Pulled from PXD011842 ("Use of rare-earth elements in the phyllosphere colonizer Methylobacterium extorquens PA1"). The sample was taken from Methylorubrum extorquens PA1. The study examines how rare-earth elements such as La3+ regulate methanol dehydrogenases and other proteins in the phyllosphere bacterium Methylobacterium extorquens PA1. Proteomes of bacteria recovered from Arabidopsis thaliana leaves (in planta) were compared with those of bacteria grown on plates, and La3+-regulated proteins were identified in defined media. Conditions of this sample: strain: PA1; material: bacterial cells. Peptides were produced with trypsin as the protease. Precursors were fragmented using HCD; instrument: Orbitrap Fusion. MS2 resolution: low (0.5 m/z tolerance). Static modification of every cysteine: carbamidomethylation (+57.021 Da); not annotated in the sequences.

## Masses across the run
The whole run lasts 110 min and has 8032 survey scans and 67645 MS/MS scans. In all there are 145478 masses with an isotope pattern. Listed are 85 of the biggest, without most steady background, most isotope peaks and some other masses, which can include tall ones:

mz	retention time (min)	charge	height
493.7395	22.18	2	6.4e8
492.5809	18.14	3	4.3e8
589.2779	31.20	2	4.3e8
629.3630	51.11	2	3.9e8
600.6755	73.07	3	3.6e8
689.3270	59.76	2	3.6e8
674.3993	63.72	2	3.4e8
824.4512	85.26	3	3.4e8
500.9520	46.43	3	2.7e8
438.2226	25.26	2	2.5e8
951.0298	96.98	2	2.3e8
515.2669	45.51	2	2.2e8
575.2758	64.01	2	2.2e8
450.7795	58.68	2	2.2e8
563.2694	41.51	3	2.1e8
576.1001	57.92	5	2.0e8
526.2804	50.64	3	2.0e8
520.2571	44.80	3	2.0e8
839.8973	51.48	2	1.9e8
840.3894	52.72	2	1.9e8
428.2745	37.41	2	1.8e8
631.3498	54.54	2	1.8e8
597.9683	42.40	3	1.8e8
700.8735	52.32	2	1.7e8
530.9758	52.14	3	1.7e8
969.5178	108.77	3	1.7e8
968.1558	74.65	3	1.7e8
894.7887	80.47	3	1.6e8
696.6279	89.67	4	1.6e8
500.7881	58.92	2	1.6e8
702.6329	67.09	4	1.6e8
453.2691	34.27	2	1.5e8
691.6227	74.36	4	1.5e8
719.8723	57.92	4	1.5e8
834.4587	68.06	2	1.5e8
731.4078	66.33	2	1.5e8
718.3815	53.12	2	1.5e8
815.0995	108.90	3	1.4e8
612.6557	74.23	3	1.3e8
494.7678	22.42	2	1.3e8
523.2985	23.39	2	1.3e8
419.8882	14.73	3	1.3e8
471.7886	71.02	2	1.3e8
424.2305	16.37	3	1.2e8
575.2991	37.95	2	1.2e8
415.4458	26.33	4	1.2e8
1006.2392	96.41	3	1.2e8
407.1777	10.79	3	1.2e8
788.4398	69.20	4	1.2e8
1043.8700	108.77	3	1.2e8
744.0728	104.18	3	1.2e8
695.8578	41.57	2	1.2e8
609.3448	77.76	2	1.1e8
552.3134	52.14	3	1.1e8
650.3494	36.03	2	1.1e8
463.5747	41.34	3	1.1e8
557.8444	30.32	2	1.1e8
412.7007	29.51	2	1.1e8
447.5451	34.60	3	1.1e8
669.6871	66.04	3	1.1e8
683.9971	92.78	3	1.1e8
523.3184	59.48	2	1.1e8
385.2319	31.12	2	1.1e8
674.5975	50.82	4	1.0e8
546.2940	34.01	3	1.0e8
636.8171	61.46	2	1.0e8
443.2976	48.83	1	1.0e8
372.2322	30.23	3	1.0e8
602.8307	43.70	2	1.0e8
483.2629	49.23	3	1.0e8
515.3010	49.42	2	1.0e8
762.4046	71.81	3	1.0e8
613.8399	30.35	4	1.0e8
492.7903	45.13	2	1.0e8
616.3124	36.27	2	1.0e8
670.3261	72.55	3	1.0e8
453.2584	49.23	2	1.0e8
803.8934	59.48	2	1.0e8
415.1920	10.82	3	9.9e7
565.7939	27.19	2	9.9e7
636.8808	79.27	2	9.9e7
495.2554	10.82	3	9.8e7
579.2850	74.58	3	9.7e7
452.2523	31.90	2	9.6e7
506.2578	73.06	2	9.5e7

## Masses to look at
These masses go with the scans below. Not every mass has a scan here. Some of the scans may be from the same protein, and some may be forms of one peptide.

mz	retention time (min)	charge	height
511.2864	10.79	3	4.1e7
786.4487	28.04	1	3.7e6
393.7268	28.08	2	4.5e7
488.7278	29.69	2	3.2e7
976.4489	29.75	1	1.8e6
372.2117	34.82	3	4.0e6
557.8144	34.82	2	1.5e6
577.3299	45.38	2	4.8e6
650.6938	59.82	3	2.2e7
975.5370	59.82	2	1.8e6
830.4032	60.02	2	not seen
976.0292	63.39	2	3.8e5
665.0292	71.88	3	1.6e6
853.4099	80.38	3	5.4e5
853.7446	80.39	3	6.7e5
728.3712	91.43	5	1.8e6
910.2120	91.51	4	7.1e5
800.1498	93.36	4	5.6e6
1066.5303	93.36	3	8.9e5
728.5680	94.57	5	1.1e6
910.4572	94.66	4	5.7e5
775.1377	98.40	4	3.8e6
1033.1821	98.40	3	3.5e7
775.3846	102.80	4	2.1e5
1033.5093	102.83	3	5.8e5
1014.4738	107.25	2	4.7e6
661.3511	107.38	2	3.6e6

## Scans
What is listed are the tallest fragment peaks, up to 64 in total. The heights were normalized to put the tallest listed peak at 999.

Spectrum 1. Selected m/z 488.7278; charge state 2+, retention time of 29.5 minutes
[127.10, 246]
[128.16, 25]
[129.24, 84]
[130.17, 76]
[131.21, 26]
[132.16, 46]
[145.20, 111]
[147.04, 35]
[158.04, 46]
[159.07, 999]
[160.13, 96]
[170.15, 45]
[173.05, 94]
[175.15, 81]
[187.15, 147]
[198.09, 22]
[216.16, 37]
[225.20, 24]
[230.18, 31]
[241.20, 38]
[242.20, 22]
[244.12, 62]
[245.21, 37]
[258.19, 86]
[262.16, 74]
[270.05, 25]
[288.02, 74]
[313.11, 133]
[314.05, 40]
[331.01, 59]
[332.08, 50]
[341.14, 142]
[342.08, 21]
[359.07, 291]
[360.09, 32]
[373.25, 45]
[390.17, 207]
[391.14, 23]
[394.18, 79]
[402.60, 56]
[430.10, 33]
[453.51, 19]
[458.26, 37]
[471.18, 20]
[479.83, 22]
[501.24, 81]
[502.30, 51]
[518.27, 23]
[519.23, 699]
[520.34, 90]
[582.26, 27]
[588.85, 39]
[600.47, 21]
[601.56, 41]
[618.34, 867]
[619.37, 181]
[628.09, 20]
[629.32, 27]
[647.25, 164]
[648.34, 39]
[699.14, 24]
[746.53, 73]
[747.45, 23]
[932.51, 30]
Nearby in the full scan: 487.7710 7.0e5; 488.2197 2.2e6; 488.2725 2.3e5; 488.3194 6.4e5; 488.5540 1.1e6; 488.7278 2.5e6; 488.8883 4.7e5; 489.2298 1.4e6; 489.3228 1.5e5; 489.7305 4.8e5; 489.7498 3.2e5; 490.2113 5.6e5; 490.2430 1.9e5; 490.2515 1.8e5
What each peak is: 175.15 y1, 262.16 y2, 390.17 y3, 519.23 y4, 618.34 y5, 173.05 b2, 359.07 b3, 458.26 b4, 158.04 y1-NH3, 244.12 y2-H2O, 373.25 y3-NH3, 501.24 y4-H2O, 341.14 b3-H2O, 145.20 a2, 159.07 imm. W, 360.09 b3 isotope, 391.14 y3 isotope, 520.34 y4 isotope, 619.37 y5 isotope
Possible peptides:
#1 DGWVEQSR (very strong, 99%)

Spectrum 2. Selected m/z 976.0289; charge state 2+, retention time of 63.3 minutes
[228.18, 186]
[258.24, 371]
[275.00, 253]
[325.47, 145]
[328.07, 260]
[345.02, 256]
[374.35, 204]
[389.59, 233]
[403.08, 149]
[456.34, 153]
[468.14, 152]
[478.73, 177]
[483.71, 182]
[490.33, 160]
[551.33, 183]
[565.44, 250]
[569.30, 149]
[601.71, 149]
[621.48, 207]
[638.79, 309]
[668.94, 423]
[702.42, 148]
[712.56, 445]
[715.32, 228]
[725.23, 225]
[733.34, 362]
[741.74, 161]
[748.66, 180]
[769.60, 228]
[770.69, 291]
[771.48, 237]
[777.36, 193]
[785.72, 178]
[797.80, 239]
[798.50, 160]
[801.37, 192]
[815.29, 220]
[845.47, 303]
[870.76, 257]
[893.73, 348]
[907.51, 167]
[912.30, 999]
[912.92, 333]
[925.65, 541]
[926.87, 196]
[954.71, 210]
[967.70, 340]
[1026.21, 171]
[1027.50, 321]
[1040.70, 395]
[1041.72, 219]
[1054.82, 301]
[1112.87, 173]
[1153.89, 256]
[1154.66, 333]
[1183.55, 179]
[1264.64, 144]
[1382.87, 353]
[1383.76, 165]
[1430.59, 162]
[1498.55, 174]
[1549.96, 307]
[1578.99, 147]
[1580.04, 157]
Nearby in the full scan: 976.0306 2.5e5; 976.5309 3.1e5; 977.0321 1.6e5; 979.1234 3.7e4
What each peak is: 374.35 y3, 712.56 y6, 769.60 y7, 925.65 y9, 1040.70 y10, 1153.89 y11, 1382.87 y13, 748.66 y14^2+, 912.30 y17^2+, 456.34 b5, 569.30 b6, 798.50 b8, 668.94 b14^2+, 258.24 y2-NH3, 551.33 b6-H2O, 1041.72 y10 isotope, 1383.76 y13 isotope
Possible peptides:
#1 GAPDDLTKLN(deam)GVGPQLVQK (very strong, 99%)

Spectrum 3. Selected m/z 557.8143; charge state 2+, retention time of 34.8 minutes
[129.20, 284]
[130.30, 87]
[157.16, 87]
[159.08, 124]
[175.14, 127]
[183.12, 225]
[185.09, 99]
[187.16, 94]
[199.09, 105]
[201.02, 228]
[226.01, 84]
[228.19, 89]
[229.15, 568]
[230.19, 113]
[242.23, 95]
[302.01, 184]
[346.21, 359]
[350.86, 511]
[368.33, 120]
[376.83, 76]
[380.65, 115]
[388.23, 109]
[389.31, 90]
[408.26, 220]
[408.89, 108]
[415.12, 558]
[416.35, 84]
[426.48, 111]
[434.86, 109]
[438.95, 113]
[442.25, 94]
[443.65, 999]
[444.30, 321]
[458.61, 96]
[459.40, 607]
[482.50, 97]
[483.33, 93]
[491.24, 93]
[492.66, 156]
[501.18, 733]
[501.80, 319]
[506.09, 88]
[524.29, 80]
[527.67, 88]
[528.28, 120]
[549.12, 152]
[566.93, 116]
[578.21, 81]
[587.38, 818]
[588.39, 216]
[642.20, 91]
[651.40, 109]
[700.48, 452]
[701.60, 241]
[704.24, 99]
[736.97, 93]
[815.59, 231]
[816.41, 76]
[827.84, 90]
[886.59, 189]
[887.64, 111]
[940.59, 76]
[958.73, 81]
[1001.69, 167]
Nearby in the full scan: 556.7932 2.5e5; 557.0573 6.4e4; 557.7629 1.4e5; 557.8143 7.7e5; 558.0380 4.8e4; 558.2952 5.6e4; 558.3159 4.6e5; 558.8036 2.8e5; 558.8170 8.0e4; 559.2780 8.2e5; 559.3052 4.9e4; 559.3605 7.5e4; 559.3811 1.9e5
What each peak is: 175.14 y1, 346.21 y3, 459.40 y4, 587.38 y5, 700.48 y6, 350.86 y6^2+, 815.59 y7, 408.26 y7^2+, 886.59 y8, 443.65 y8^2+, 1001.69 y9, 501.18 y9^2+, 229.15 b2, 415.12 b4, 528.28 b5, 940.59 b9, 157.16 y1-H2O, 442.25 y4-NH3 or b8^2+, 549.12 precursor-H2O^2+, 588.39 y5 isotope, 701.60 y6 isotope, 816.41 y7 isotope, 887.64 y8 isotope
Possible peptides:
#1 LDADLKLNGR (very strong, 99%)

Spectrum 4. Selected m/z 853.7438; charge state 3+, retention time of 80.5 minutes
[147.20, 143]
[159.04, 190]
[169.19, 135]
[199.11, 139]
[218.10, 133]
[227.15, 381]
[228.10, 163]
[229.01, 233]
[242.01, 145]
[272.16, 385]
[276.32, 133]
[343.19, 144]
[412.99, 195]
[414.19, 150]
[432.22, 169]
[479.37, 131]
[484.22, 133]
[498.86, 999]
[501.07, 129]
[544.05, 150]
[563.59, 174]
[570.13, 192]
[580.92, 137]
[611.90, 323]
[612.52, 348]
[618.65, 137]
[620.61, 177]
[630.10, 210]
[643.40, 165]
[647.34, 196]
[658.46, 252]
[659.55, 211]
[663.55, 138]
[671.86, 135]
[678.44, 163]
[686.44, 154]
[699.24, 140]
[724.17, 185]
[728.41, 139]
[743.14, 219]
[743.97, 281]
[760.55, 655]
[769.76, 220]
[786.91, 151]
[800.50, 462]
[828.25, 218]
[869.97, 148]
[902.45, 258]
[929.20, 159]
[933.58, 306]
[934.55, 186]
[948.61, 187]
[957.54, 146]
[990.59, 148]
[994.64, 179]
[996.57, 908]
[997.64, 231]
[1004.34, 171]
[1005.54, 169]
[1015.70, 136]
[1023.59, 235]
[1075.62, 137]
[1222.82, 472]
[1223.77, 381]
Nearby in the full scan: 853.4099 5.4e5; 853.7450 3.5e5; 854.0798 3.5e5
What each peak is: 147.20 y1, 218.10 y2, 432.22 y4, 658.46 y6, 933.58 y8, 1075.62 y10, 1222.82 y21^2+, 343.19 b3, 990.59 b17-H2O^2+, 159.04 imm. W, 934.55 y8 isotope
Possible peptides:
#1 LNDAGVWHYWQIAAM(ox)QPEDVAK at M+1 (strong, 95%)

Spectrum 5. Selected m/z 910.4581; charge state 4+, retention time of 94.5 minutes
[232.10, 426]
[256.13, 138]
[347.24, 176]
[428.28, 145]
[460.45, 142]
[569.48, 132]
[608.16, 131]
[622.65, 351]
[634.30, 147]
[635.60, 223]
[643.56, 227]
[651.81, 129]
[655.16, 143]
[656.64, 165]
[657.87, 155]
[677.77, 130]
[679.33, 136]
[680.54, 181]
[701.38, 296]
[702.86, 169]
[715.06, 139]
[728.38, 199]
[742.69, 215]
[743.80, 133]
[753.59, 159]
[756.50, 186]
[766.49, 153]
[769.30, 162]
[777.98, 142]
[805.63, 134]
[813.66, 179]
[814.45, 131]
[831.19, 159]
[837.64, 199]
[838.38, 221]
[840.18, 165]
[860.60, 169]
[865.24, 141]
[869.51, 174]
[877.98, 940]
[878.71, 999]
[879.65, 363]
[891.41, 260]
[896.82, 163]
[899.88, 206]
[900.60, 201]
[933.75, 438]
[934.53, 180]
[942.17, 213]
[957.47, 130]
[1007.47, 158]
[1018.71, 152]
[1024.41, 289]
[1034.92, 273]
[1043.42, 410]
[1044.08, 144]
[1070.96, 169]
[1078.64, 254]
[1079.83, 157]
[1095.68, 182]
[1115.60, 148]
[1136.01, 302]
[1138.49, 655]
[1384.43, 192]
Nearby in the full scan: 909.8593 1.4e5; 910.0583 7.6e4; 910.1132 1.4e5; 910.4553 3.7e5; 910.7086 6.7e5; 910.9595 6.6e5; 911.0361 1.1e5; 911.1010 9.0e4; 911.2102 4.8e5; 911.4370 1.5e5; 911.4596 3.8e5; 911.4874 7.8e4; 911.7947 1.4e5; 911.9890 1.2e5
What each peak is: 232.10 y2, 347.24 y3, 460.45 y4, 701.38 y6, 1115.60 y10, 877.98 y16^2+, 942.17 y17^2+, 1007.47 y18^2+, 1043.42 y19^2+, 1078.64 y20^2+, 756.50 b7, 777.98 b13^2+, 813.66 b14^2+, 728.38 a7, 622.65 y11^2+ or y17-H2O^3+
Possible peptides:
#1 LNDAGVWHYWQIAAMQPEDVAKLDADLKLN(deam)GR (strong, 90%)

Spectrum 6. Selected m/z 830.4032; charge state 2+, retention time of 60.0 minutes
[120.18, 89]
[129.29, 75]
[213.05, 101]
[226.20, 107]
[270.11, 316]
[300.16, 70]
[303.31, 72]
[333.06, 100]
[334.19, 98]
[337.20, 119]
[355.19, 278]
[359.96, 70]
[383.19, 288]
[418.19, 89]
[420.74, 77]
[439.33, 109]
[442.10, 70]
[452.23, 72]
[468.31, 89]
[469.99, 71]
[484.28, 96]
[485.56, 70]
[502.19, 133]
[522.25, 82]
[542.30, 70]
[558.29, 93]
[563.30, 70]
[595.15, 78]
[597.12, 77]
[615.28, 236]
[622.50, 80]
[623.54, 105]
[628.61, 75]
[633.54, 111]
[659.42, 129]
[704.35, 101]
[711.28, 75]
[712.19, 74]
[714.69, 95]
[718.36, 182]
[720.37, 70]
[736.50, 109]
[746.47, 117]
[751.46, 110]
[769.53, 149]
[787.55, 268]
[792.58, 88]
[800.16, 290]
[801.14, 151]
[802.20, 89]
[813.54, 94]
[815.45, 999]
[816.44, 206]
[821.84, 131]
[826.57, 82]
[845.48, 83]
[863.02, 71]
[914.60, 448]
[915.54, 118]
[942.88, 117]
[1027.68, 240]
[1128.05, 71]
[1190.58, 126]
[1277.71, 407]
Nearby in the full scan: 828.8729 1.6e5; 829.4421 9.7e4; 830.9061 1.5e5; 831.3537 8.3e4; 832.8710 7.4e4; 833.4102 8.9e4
What each peak is: 303.31 y3, 418.19 y4, 718.36 y7, 815.45 y8, 914.60 y9, 1027.68 y10, 1190.58 y11, 1277.71 y12, 213.05 b2, 270.11 b3, 383.19 b4, 633.54 b6, 746.47 b7, 845.48 b8, 452.23 b5-H2O, 615.28 b6-H2O, 355.19 a4, 816.44 y8 isotope, 915.54 y9 isotope
Possible peptides:
#1 PDGISYIVPANDDAGR (very strong, 99%)

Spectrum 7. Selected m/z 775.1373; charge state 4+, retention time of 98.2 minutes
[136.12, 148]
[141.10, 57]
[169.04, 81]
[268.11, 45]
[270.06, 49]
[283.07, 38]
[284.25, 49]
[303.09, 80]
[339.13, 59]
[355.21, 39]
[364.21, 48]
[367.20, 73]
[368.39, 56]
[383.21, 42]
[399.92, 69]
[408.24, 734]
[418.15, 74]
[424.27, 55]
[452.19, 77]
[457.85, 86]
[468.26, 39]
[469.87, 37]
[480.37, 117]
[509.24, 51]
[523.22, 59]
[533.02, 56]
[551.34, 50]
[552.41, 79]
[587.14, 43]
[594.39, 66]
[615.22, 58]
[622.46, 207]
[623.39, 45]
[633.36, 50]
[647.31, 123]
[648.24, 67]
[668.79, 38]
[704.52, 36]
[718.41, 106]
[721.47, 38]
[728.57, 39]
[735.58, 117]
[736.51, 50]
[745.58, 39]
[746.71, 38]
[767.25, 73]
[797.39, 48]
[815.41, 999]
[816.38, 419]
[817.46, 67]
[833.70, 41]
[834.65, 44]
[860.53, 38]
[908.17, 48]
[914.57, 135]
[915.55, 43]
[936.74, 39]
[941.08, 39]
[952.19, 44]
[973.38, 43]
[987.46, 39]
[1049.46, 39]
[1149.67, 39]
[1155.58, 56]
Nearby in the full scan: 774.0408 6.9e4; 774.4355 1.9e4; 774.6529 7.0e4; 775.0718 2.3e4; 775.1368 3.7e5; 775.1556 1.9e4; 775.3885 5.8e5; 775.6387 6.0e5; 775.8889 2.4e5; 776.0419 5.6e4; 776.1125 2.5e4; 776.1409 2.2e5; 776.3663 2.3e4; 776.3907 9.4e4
Compared with scan 6, this peptide measures about 1437.73 Da heavier. Recurring here: that scan's y3, y4, y7, y8 and y9.
What each peak is: 303.09 y3, 418.15 y4, 647.31 y6, 718.41 y7, 815.41 y8, 408.24 y8^2+, 914.57 y9, 457.85 y9^2+, 284.25 b3, 480.37 b5, 551.34 b6, 622.46 b7, 735.58 b8, 834.65 b9, 797.39 y8-H2O, 136.12 imm. Y, 623.39 b7 isotope, 648.24 y6 isotope, 736.51 b8 isotope, 816.38 y8 isotope, 915.55 y9 isotope
Possible peptides:
#1 LGIPVAAIVDTNCNPDGISYIVPANDDAGR (strong, 90%)

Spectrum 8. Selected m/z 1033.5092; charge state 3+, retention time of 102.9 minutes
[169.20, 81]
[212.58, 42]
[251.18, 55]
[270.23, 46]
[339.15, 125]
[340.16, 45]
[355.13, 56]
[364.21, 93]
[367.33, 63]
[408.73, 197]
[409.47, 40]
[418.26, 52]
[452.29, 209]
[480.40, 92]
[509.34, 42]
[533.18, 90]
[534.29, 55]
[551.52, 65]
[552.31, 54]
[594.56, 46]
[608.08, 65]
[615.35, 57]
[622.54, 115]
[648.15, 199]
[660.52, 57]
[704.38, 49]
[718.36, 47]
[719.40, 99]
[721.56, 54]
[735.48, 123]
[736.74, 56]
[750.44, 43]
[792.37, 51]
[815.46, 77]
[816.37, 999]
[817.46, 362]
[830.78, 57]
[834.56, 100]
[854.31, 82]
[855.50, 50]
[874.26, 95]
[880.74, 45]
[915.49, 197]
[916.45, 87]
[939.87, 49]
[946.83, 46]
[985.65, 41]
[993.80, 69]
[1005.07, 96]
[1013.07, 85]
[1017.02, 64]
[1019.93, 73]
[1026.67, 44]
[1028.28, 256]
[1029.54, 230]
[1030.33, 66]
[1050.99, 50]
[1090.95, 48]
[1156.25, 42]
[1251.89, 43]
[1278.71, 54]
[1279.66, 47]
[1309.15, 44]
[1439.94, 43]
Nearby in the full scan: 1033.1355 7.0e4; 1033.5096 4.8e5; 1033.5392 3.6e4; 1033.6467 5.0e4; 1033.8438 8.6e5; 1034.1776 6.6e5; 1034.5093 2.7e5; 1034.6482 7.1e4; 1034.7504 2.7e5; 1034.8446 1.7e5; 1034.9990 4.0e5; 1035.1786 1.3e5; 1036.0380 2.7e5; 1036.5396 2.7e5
Relative to scan 7, this peptide measures about 0.99 Da heavier. Recurring here: that scan's b5, b6, b7, b8, b9, y4 and y8^2+.
What each peak is: 418.26 y4, 533.18 y5, 648.15 y6, 719.40 y7, 816.37 y8, 408.73 y8^2+, 915.49 y9, 1278.71 y12, 480.40 b5, 551.52 b6, 622.54 b7, 735.48 b8, 834.56 b9, 854.31 b17^2+, 452.29 a5, 817.46 y8 isotope, 916.45 y9 isotope, 1279.66 y12 isotope
Possible peptides:
#1 LGIPVAAIVDTNCNPDGISYIVPAN(deam)DDAGR (strong, 95%)

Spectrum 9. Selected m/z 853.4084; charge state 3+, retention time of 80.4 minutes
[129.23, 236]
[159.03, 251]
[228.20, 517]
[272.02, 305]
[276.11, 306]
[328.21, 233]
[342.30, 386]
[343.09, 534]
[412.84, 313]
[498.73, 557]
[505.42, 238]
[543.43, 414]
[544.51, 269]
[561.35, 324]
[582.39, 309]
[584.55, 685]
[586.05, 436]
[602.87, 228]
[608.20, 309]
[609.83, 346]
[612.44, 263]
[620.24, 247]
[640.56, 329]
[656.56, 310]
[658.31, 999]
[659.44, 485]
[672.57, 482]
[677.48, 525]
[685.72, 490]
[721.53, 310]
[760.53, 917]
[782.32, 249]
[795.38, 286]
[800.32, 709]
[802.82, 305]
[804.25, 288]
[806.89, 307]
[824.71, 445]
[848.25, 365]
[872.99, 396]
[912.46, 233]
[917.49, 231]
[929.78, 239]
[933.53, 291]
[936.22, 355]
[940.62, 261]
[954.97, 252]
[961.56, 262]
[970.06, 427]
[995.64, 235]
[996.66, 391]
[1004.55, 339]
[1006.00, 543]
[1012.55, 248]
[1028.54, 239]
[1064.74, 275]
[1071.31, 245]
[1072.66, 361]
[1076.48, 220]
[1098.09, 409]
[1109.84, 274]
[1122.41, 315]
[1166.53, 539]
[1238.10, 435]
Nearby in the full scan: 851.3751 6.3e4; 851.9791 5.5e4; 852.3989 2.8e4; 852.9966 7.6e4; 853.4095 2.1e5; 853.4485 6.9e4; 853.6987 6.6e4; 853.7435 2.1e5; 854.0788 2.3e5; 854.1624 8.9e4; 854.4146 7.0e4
What each peak is: 561.35 y5, 658.31 y6, 933.53 y8, 1004.55 y9, 1166.53 y20^2+, 228.20 b2, 343.09 b3, 685.72 b11^2+, 129.23 y1-H2O, 1028.54 a9, 159.03 imm. W, 659.44 y6 isotope
Possible peptides:
#1 LNDAGVWHYWQIAAM(ox)QPEDVAK (strong, 90%)

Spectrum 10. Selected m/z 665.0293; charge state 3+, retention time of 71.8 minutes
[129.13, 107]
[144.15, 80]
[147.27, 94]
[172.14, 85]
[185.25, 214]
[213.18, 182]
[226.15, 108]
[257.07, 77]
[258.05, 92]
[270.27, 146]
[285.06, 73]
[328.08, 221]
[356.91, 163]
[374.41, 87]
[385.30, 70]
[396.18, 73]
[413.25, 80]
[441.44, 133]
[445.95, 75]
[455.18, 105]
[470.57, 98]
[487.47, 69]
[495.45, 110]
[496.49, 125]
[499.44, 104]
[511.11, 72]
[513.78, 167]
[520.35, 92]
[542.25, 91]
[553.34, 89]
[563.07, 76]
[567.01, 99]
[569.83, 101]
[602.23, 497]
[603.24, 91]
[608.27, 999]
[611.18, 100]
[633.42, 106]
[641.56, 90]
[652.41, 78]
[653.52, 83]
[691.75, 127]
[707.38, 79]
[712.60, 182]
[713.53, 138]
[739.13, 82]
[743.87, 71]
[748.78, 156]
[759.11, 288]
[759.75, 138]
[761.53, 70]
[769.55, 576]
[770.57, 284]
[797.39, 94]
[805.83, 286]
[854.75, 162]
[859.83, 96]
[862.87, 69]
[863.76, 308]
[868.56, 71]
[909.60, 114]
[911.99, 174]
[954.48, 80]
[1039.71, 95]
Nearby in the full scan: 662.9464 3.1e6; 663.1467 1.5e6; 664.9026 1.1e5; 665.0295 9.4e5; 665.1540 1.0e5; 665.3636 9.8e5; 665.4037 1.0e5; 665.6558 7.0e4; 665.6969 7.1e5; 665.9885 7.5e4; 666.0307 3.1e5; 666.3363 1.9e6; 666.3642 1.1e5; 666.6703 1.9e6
Relative to scan 2, this peptide measures about 42.02 Da heavier. Shared peaks include scan 2's y3, y6, y7 and y17^2+.
What each peak is: 147.27 y1, 374.41 y3, 487.47 y4, 712.60 y6, 356.91 y6^2+, 769.55 y7, 385.30 y7^2+, 868.56 y8, 1039.71 y10, 520.35 y10^2+, 691.75 y13^2+, 805.83 y15^2+, 911.99 y17^2+, 608.27 y17^3+, 172.14 b2, 954.48 b9, 602.23 y17-H2O^3+, 144.15 a2, 499.44 b5 or y14^3+, 770.57 y7 isotope
Possible peptides:
#1 (carb)-GAPDDLTKLNGVGPQLVQK (moderate, 80%)

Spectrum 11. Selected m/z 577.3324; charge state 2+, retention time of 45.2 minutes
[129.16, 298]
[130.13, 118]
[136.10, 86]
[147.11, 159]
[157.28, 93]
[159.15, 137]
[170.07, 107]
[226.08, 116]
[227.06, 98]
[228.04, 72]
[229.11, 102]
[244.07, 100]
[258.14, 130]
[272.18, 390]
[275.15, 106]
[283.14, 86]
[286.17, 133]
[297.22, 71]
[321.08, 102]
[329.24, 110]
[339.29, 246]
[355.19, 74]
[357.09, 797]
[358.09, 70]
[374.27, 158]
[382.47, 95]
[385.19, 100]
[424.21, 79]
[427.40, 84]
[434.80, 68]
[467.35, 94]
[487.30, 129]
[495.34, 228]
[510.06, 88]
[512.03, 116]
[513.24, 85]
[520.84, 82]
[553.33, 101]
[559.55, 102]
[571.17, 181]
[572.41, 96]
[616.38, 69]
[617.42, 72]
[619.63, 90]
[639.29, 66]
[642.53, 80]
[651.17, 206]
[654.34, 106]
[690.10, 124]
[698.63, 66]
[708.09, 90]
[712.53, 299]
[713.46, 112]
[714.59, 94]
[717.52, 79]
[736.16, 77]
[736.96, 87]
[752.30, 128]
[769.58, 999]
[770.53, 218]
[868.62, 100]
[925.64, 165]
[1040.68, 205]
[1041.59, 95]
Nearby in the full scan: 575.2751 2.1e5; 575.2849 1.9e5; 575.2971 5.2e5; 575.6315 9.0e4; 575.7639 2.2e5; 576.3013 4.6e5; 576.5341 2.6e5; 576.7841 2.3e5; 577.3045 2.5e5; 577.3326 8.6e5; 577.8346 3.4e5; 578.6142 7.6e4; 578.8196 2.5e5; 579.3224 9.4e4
Relative to scan 2, this peptide measures about 797.39 Da lighter. The peaks in common include scan 2's y3, y6, y7, y9 and y10.
What each peak is: 147.11 y1, 275.15 y2, 374.27 y3, 487.30 y4, 712.53 y6, 357.09 y6^2+, 769.58 y7, 868.62 y8, 434.80 y8^2+, 925.64 y9, 1040.68 y10, 520.84 y10^2+, 229.11 b2, 286.17 b3, 385.19 b4, 129.16 y1-H2O, 424.21 b5-H2O, 258.14 a3 or y2-NH3, 713.46 y6 isotope, 770.53 y7 isotope, 1041.59 y10 isotope
Possible peptides:
#1 LN(deam)GVGPQLVQK (very strong, 99%)

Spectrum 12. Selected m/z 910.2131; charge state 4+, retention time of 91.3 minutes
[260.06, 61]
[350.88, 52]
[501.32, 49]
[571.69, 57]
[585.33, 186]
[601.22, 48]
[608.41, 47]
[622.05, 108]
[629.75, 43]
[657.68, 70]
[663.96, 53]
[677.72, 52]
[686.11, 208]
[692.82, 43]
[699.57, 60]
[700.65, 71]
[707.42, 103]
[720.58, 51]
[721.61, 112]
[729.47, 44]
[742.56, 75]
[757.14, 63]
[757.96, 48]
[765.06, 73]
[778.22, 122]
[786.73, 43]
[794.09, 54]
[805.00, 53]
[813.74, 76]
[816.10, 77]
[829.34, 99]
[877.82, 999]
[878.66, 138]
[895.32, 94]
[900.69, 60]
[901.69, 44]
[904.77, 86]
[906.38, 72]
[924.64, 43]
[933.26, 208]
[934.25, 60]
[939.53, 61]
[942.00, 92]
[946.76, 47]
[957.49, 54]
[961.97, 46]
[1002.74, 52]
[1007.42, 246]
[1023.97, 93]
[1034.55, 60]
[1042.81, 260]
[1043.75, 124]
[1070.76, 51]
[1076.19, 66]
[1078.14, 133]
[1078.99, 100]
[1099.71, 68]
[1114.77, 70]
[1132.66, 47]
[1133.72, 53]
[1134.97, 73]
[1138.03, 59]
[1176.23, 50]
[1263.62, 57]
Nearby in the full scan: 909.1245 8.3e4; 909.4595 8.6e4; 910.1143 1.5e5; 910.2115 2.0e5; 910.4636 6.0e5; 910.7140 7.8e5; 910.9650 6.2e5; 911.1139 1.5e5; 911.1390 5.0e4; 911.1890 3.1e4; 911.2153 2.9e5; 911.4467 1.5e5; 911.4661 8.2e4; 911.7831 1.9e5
Relative to scan 5, this peptide measures about 0.98 Da lighter. Recurring here: that scan's b13^2+, y16^2+, y18^2+ and y20^2+.
What each peak is: 1114.77 y10, 829.34 y15^2+, 877.82 y16^2+, 585.33 y16^3+, 1007.42 y18^2+, 1042.81 y19^2+, 1078.14 y20^2+, 1023.97 y26^3+, 686.11 b11^2+, 778.22 b13^2+, 622.05 b10^2+ or y11^2+, 942.00 y17^2+ or b25^3+
Possible peptides:
#1 LNDAGVWHYWQIAAMQPEDVAKLDADLKLNGR (very strong, 99%)

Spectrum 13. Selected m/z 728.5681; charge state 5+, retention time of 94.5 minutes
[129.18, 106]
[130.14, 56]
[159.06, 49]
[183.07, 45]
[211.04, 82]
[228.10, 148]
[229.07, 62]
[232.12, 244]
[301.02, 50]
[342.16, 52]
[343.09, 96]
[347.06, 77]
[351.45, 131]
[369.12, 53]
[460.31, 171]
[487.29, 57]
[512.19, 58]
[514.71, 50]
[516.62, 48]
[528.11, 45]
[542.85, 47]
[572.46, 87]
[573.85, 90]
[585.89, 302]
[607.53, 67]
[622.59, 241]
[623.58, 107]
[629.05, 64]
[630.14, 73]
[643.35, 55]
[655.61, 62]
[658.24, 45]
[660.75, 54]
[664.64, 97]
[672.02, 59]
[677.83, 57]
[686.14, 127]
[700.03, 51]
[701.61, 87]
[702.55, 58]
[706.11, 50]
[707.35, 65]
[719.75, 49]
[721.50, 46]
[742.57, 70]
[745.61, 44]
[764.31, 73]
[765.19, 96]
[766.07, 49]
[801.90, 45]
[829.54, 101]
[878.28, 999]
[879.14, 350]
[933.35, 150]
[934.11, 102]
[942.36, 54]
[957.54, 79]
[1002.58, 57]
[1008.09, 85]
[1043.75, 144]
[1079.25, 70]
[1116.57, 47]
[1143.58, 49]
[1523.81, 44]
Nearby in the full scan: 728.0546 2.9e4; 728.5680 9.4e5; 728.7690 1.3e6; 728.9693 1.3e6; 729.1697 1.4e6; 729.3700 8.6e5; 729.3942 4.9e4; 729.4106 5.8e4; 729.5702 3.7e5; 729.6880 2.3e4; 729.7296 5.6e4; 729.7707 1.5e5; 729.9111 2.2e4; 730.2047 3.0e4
The same neutral mass as scan 5, at another charge and at about the same time. The peaks in common include scan 5's y2, y3, y4, y6 and y16^2+.
What each peak is: 232.12 y2, 347.06 y3, 460.31 y4, 701.61 y6, 351.45 y6^2+, 1002.58 y9, 707.35 y13^2+, 765.19 y14^2+, 829.54 y15^2+, 878.28 y16^2+, 585.89 y16^3+, 228.10 b2, 343.09 b3, 686.14 b11^2+, 742.57 b12^2+, 211.04 b2-NH3, 622.59 y11^2+ or y17-H2O^3+, 159.06 imm. W
Possible peptides:
#1 LNDAGVWHYWQIAAMQPEDVAKLDADLKLN(deam)GR (very strong, 98%)

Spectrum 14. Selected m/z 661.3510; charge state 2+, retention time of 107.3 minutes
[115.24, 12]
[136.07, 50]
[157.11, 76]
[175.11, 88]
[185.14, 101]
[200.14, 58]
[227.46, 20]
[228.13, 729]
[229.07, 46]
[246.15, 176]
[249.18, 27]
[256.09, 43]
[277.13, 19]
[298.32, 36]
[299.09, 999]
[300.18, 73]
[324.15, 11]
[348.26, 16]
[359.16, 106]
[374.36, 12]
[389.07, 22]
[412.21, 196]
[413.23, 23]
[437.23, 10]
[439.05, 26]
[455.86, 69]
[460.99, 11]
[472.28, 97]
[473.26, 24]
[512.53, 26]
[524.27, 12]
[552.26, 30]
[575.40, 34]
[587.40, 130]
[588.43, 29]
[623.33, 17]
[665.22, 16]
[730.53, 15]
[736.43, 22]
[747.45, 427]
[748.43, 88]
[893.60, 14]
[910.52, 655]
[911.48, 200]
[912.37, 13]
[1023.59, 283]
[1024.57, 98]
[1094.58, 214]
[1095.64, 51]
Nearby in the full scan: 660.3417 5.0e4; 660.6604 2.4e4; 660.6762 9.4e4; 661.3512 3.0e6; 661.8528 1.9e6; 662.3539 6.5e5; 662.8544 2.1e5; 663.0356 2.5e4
What each peak is: 175.11 y1, 246.15 y2, 359.16 y3, 472.28 y4, 587.40 y5, 747.45 y6, 910.52 y7, 455.86 y7^2+, 1023.59 y8, 512.53 y8^2+, 1094.58 y9, 228.13 b2, 299.09 b3, 412.21 b4, 575.40 b5, 157.11 y1-H2O, 200.14 a2, 136.07 imm. Y, 413.23 b4 isotope, 473.26 y4 isotope, 588.43 y5 isotope, 748.43 y6 isotope, 911.48 y7 isotope, 1024.57 y8 isotope, 1095.64 y9 isotope
Possible peptides:
#1 (carb)-AIALYCDLIAR (strong, 85%)

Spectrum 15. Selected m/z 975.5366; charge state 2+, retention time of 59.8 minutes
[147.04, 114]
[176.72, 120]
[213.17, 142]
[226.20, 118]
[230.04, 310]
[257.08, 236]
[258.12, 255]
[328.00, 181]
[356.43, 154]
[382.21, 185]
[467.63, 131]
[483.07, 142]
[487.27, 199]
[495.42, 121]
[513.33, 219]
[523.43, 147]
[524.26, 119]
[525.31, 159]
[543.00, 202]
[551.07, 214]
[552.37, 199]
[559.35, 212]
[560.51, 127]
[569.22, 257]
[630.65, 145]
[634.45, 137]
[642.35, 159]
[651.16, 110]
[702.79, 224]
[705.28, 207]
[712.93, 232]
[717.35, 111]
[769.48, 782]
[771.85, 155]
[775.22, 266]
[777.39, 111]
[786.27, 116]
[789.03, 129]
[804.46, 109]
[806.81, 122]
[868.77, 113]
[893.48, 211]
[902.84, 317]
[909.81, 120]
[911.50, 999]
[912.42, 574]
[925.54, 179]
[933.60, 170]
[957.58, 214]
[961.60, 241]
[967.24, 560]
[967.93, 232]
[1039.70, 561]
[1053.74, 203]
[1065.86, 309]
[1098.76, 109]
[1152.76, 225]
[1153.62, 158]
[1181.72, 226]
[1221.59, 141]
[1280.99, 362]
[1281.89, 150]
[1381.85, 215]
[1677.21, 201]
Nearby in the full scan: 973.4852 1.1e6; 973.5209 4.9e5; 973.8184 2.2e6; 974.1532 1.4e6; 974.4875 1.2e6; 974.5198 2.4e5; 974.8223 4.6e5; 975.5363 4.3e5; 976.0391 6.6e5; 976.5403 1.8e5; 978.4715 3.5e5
Compared with scan 2, this peptide measures about 0.98 Da lighter. Recurring here: that scan's b6, y7 and y9.
What each peak is: 147.04 y1, 487.27 y4, 769.48 y7, 868.77 y8, 925.54 y9, 1039.70 y10, 1152.76 y11, 1280.99 y12, 1381.85 y13, 226.20 b3, 569.22 b6, 911.50 b9, 1181.72 b12, 789.03 b16^2+, 356.43 y3-H2O, 893.48 b9-H2O, 1221.59 b13-NH3, 642.35 a7, 902.84 b18^2+ or y17-H2O^2+, 912.42 b9 isotope, 1153.62 y11 isotope, 1281.89 y12 isotope
Possible peptides:
#1 GAPDDLTKLNGVGPQLVQK (very strong, 99%)

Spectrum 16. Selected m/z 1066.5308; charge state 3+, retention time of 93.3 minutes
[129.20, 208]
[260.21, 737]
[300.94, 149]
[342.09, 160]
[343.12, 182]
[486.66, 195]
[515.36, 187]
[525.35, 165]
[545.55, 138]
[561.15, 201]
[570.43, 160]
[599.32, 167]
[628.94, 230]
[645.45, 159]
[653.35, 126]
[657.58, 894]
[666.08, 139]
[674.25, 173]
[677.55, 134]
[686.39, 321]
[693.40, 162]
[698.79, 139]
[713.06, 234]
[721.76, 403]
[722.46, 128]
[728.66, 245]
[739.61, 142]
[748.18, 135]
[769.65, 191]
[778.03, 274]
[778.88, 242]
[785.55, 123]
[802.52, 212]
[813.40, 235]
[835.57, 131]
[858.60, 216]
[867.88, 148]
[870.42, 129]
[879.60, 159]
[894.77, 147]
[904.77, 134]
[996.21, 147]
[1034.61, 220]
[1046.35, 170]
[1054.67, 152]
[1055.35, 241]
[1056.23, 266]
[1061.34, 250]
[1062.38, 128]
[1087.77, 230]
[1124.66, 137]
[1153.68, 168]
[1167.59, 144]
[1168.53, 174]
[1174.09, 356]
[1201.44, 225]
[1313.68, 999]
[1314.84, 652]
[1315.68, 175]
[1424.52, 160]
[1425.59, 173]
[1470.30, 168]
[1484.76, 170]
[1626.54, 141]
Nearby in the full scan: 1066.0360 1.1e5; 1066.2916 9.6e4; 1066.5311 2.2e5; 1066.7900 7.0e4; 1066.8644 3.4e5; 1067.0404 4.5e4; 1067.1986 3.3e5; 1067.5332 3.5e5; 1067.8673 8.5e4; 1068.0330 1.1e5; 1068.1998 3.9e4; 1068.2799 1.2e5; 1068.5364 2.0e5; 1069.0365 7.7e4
Relative to scan 5, the neutral mass is about 441.23 Da lighter. Shifted by that mass, divided by the ion's charge: that scan's y6 to 260.21 (y2 here), y10 to 674.25 (y6 here), y16^2+ to 657.58 (y12^2+ here), y17^2+ to 721.76 (y13^2+ here).
What each peak is: 260.21 y2, 561.15 y5, 674.25 y6, 802.52 y7, 1087.77 y10, 1313.68 y12, 657.58 y12^2+, 721.76 y13^2+, 343.12 b3, 570.43 b6, 1056.23 b18^2+, 129.20 y1-H2O, 778.03 b13^2+ or y14-H2O^2+, 813.40 b14^2+ or y15-H2O^2+
Possible peptides:
#1 LNDAGVWHYWQIAAMQPEDVAKLDADLK (strong, 90%)

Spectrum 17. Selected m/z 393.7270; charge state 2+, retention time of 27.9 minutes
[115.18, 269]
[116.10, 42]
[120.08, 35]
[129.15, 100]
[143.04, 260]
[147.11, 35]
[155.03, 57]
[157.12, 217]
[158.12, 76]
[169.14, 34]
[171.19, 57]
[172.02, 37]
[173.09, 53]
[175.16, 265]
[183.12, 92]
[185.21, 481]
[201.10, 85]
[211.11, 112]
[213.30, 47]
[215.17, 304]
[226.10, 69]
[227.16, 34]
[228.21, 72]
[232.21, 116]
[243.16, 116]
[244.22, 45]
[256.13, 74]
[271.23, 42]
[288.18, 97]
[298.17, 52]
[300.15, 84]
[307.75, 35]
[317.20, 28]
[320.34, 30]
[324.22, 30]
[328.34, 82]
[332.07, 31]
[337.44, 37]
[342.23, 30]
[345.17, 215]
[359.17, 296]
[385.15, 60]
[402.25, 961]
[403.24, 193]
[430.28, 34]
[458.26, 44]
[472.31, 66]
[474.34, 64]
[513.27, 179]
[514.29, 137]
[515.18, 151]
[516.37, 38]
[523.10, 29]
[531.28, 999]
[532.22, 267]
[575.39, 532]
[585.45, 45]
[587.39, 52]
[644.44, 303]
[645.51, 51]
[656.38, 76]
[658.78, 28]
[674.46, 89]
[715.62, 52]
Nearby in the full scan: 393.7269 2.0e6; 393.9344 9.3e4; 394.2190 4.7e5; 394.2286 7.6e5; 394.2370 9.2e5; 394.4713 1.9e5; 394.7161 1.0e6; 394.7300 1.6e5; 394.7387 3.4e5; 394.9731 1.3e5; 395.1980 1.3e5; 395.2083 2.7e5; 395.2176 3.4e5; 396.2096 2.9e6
What each peak is: 175.16 y1, 232.21 y2, 345.17 y3, 402.25 y4, 531.28 y5, 644.44 y6, 143.04 b2, 256.13 b3, 157.12 y1-H2O, 513.27 y5-H2O, 115.18 a2, 228.21 a3, 403.24 y4 isotope, 532.22 y5 isotope, 645.51 y6 isotope
Possible peptides:
#1 AAIEGIGR (very strong, 99%)

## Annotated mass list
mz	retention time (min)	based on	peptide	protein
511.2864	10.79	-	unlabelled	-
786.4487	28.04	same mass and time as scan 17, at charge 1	AAIEGIGR	rpsB
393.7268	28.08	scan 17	AAIEGIGR	rpsB
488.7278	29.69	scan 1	DGWVEQSR	rpsB
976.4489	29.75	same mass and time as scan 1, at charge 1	DGWVEQSR	rpsB
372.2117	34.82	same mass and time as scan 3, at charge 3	LDADLKLNGR	rpsB
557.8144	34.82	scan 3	LDADLKLNGR	rpsB
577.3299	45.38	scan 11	LN(deam)GVGPQLVQK	rpsB
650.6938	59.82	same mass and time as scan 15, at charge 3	GAPDDLTKLNGVGPQLVQK	rpsB
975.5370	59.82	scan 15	GAPDDLTKLNGVGPQLVQK	rpsB
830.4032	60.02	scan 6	PDGISYIVPANDDAGR	rpsB
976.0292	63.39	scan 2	GAPDDLTKLN(deam)GVGPQLVQK	rpsB
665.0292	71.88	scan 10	(carb)-GAPDDLTKLNGVGPQLVQK (uncertain)	rpsB, if the peptide is right
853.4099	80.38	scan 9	LNDAGVWHYWQIAAM(ox)QPEDVAK	rpsB
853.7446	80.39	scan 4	LNDAGVWHYWQIAAM(ox)QPEDVAK at M+1	rpsB
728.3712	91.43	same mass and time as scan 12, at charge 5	LNDAGVWHYWQIAAMQPEDVAKLDADLKLNGR	rpsB
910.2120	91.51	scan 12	LNDAGVWHYWQIAAMQPEDVAKLDADLKLNGR	rpsB
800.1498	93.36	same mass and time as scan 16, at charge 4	LNDAGVWHYWQIAAMQPEDVAKLDADLK	rpsB
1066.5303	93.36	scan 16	LNDAGVWHYWQIAAMQPEDVAKLDADLK	rpsB
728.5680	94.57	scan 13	LNDAGVWHYWQIAAMQPEDVAKLDADLKLN(deam)GR	rpsB
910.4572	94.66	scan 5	LNDAGVWHYWQIAAMQPEDVAKLDADLKLN(deam)GR	rpsB
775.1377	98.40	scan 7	LGIPVAAIVDTNCNPDGISYIVPANDDAGR	rpsB
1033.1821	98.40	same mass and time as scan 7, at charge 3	LGIPVAAIVDTNCNPDGISYIVPANDDAGR	rpsB
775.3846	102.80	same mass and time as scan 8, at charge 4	LGIPVAAIVDTNCNPDGISYIVPAN(deam)DDAGR	rpsB
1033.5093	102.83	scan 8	LGIPVAAIVDTNCNPDGISYIVPAN(deam)DDAGR	rpsB
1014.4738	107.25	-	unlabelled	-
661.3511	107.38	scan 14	(carb)-AIALYCDLIAR	rpsB

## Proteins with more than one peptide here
- Scans 1, 2, 3, 4, 5, 6, 7, 8, 9, 11, 12, 13, 14, 15, 16 and 17: 11 peptides of Small ribosomal subunit protein uS2 (rpsB, A9W4G3, Methylorubrum extorquens). These scans cover residues 179-227, 286-336 and 340-347 of its 355 residues. Scan 10 may belong here too.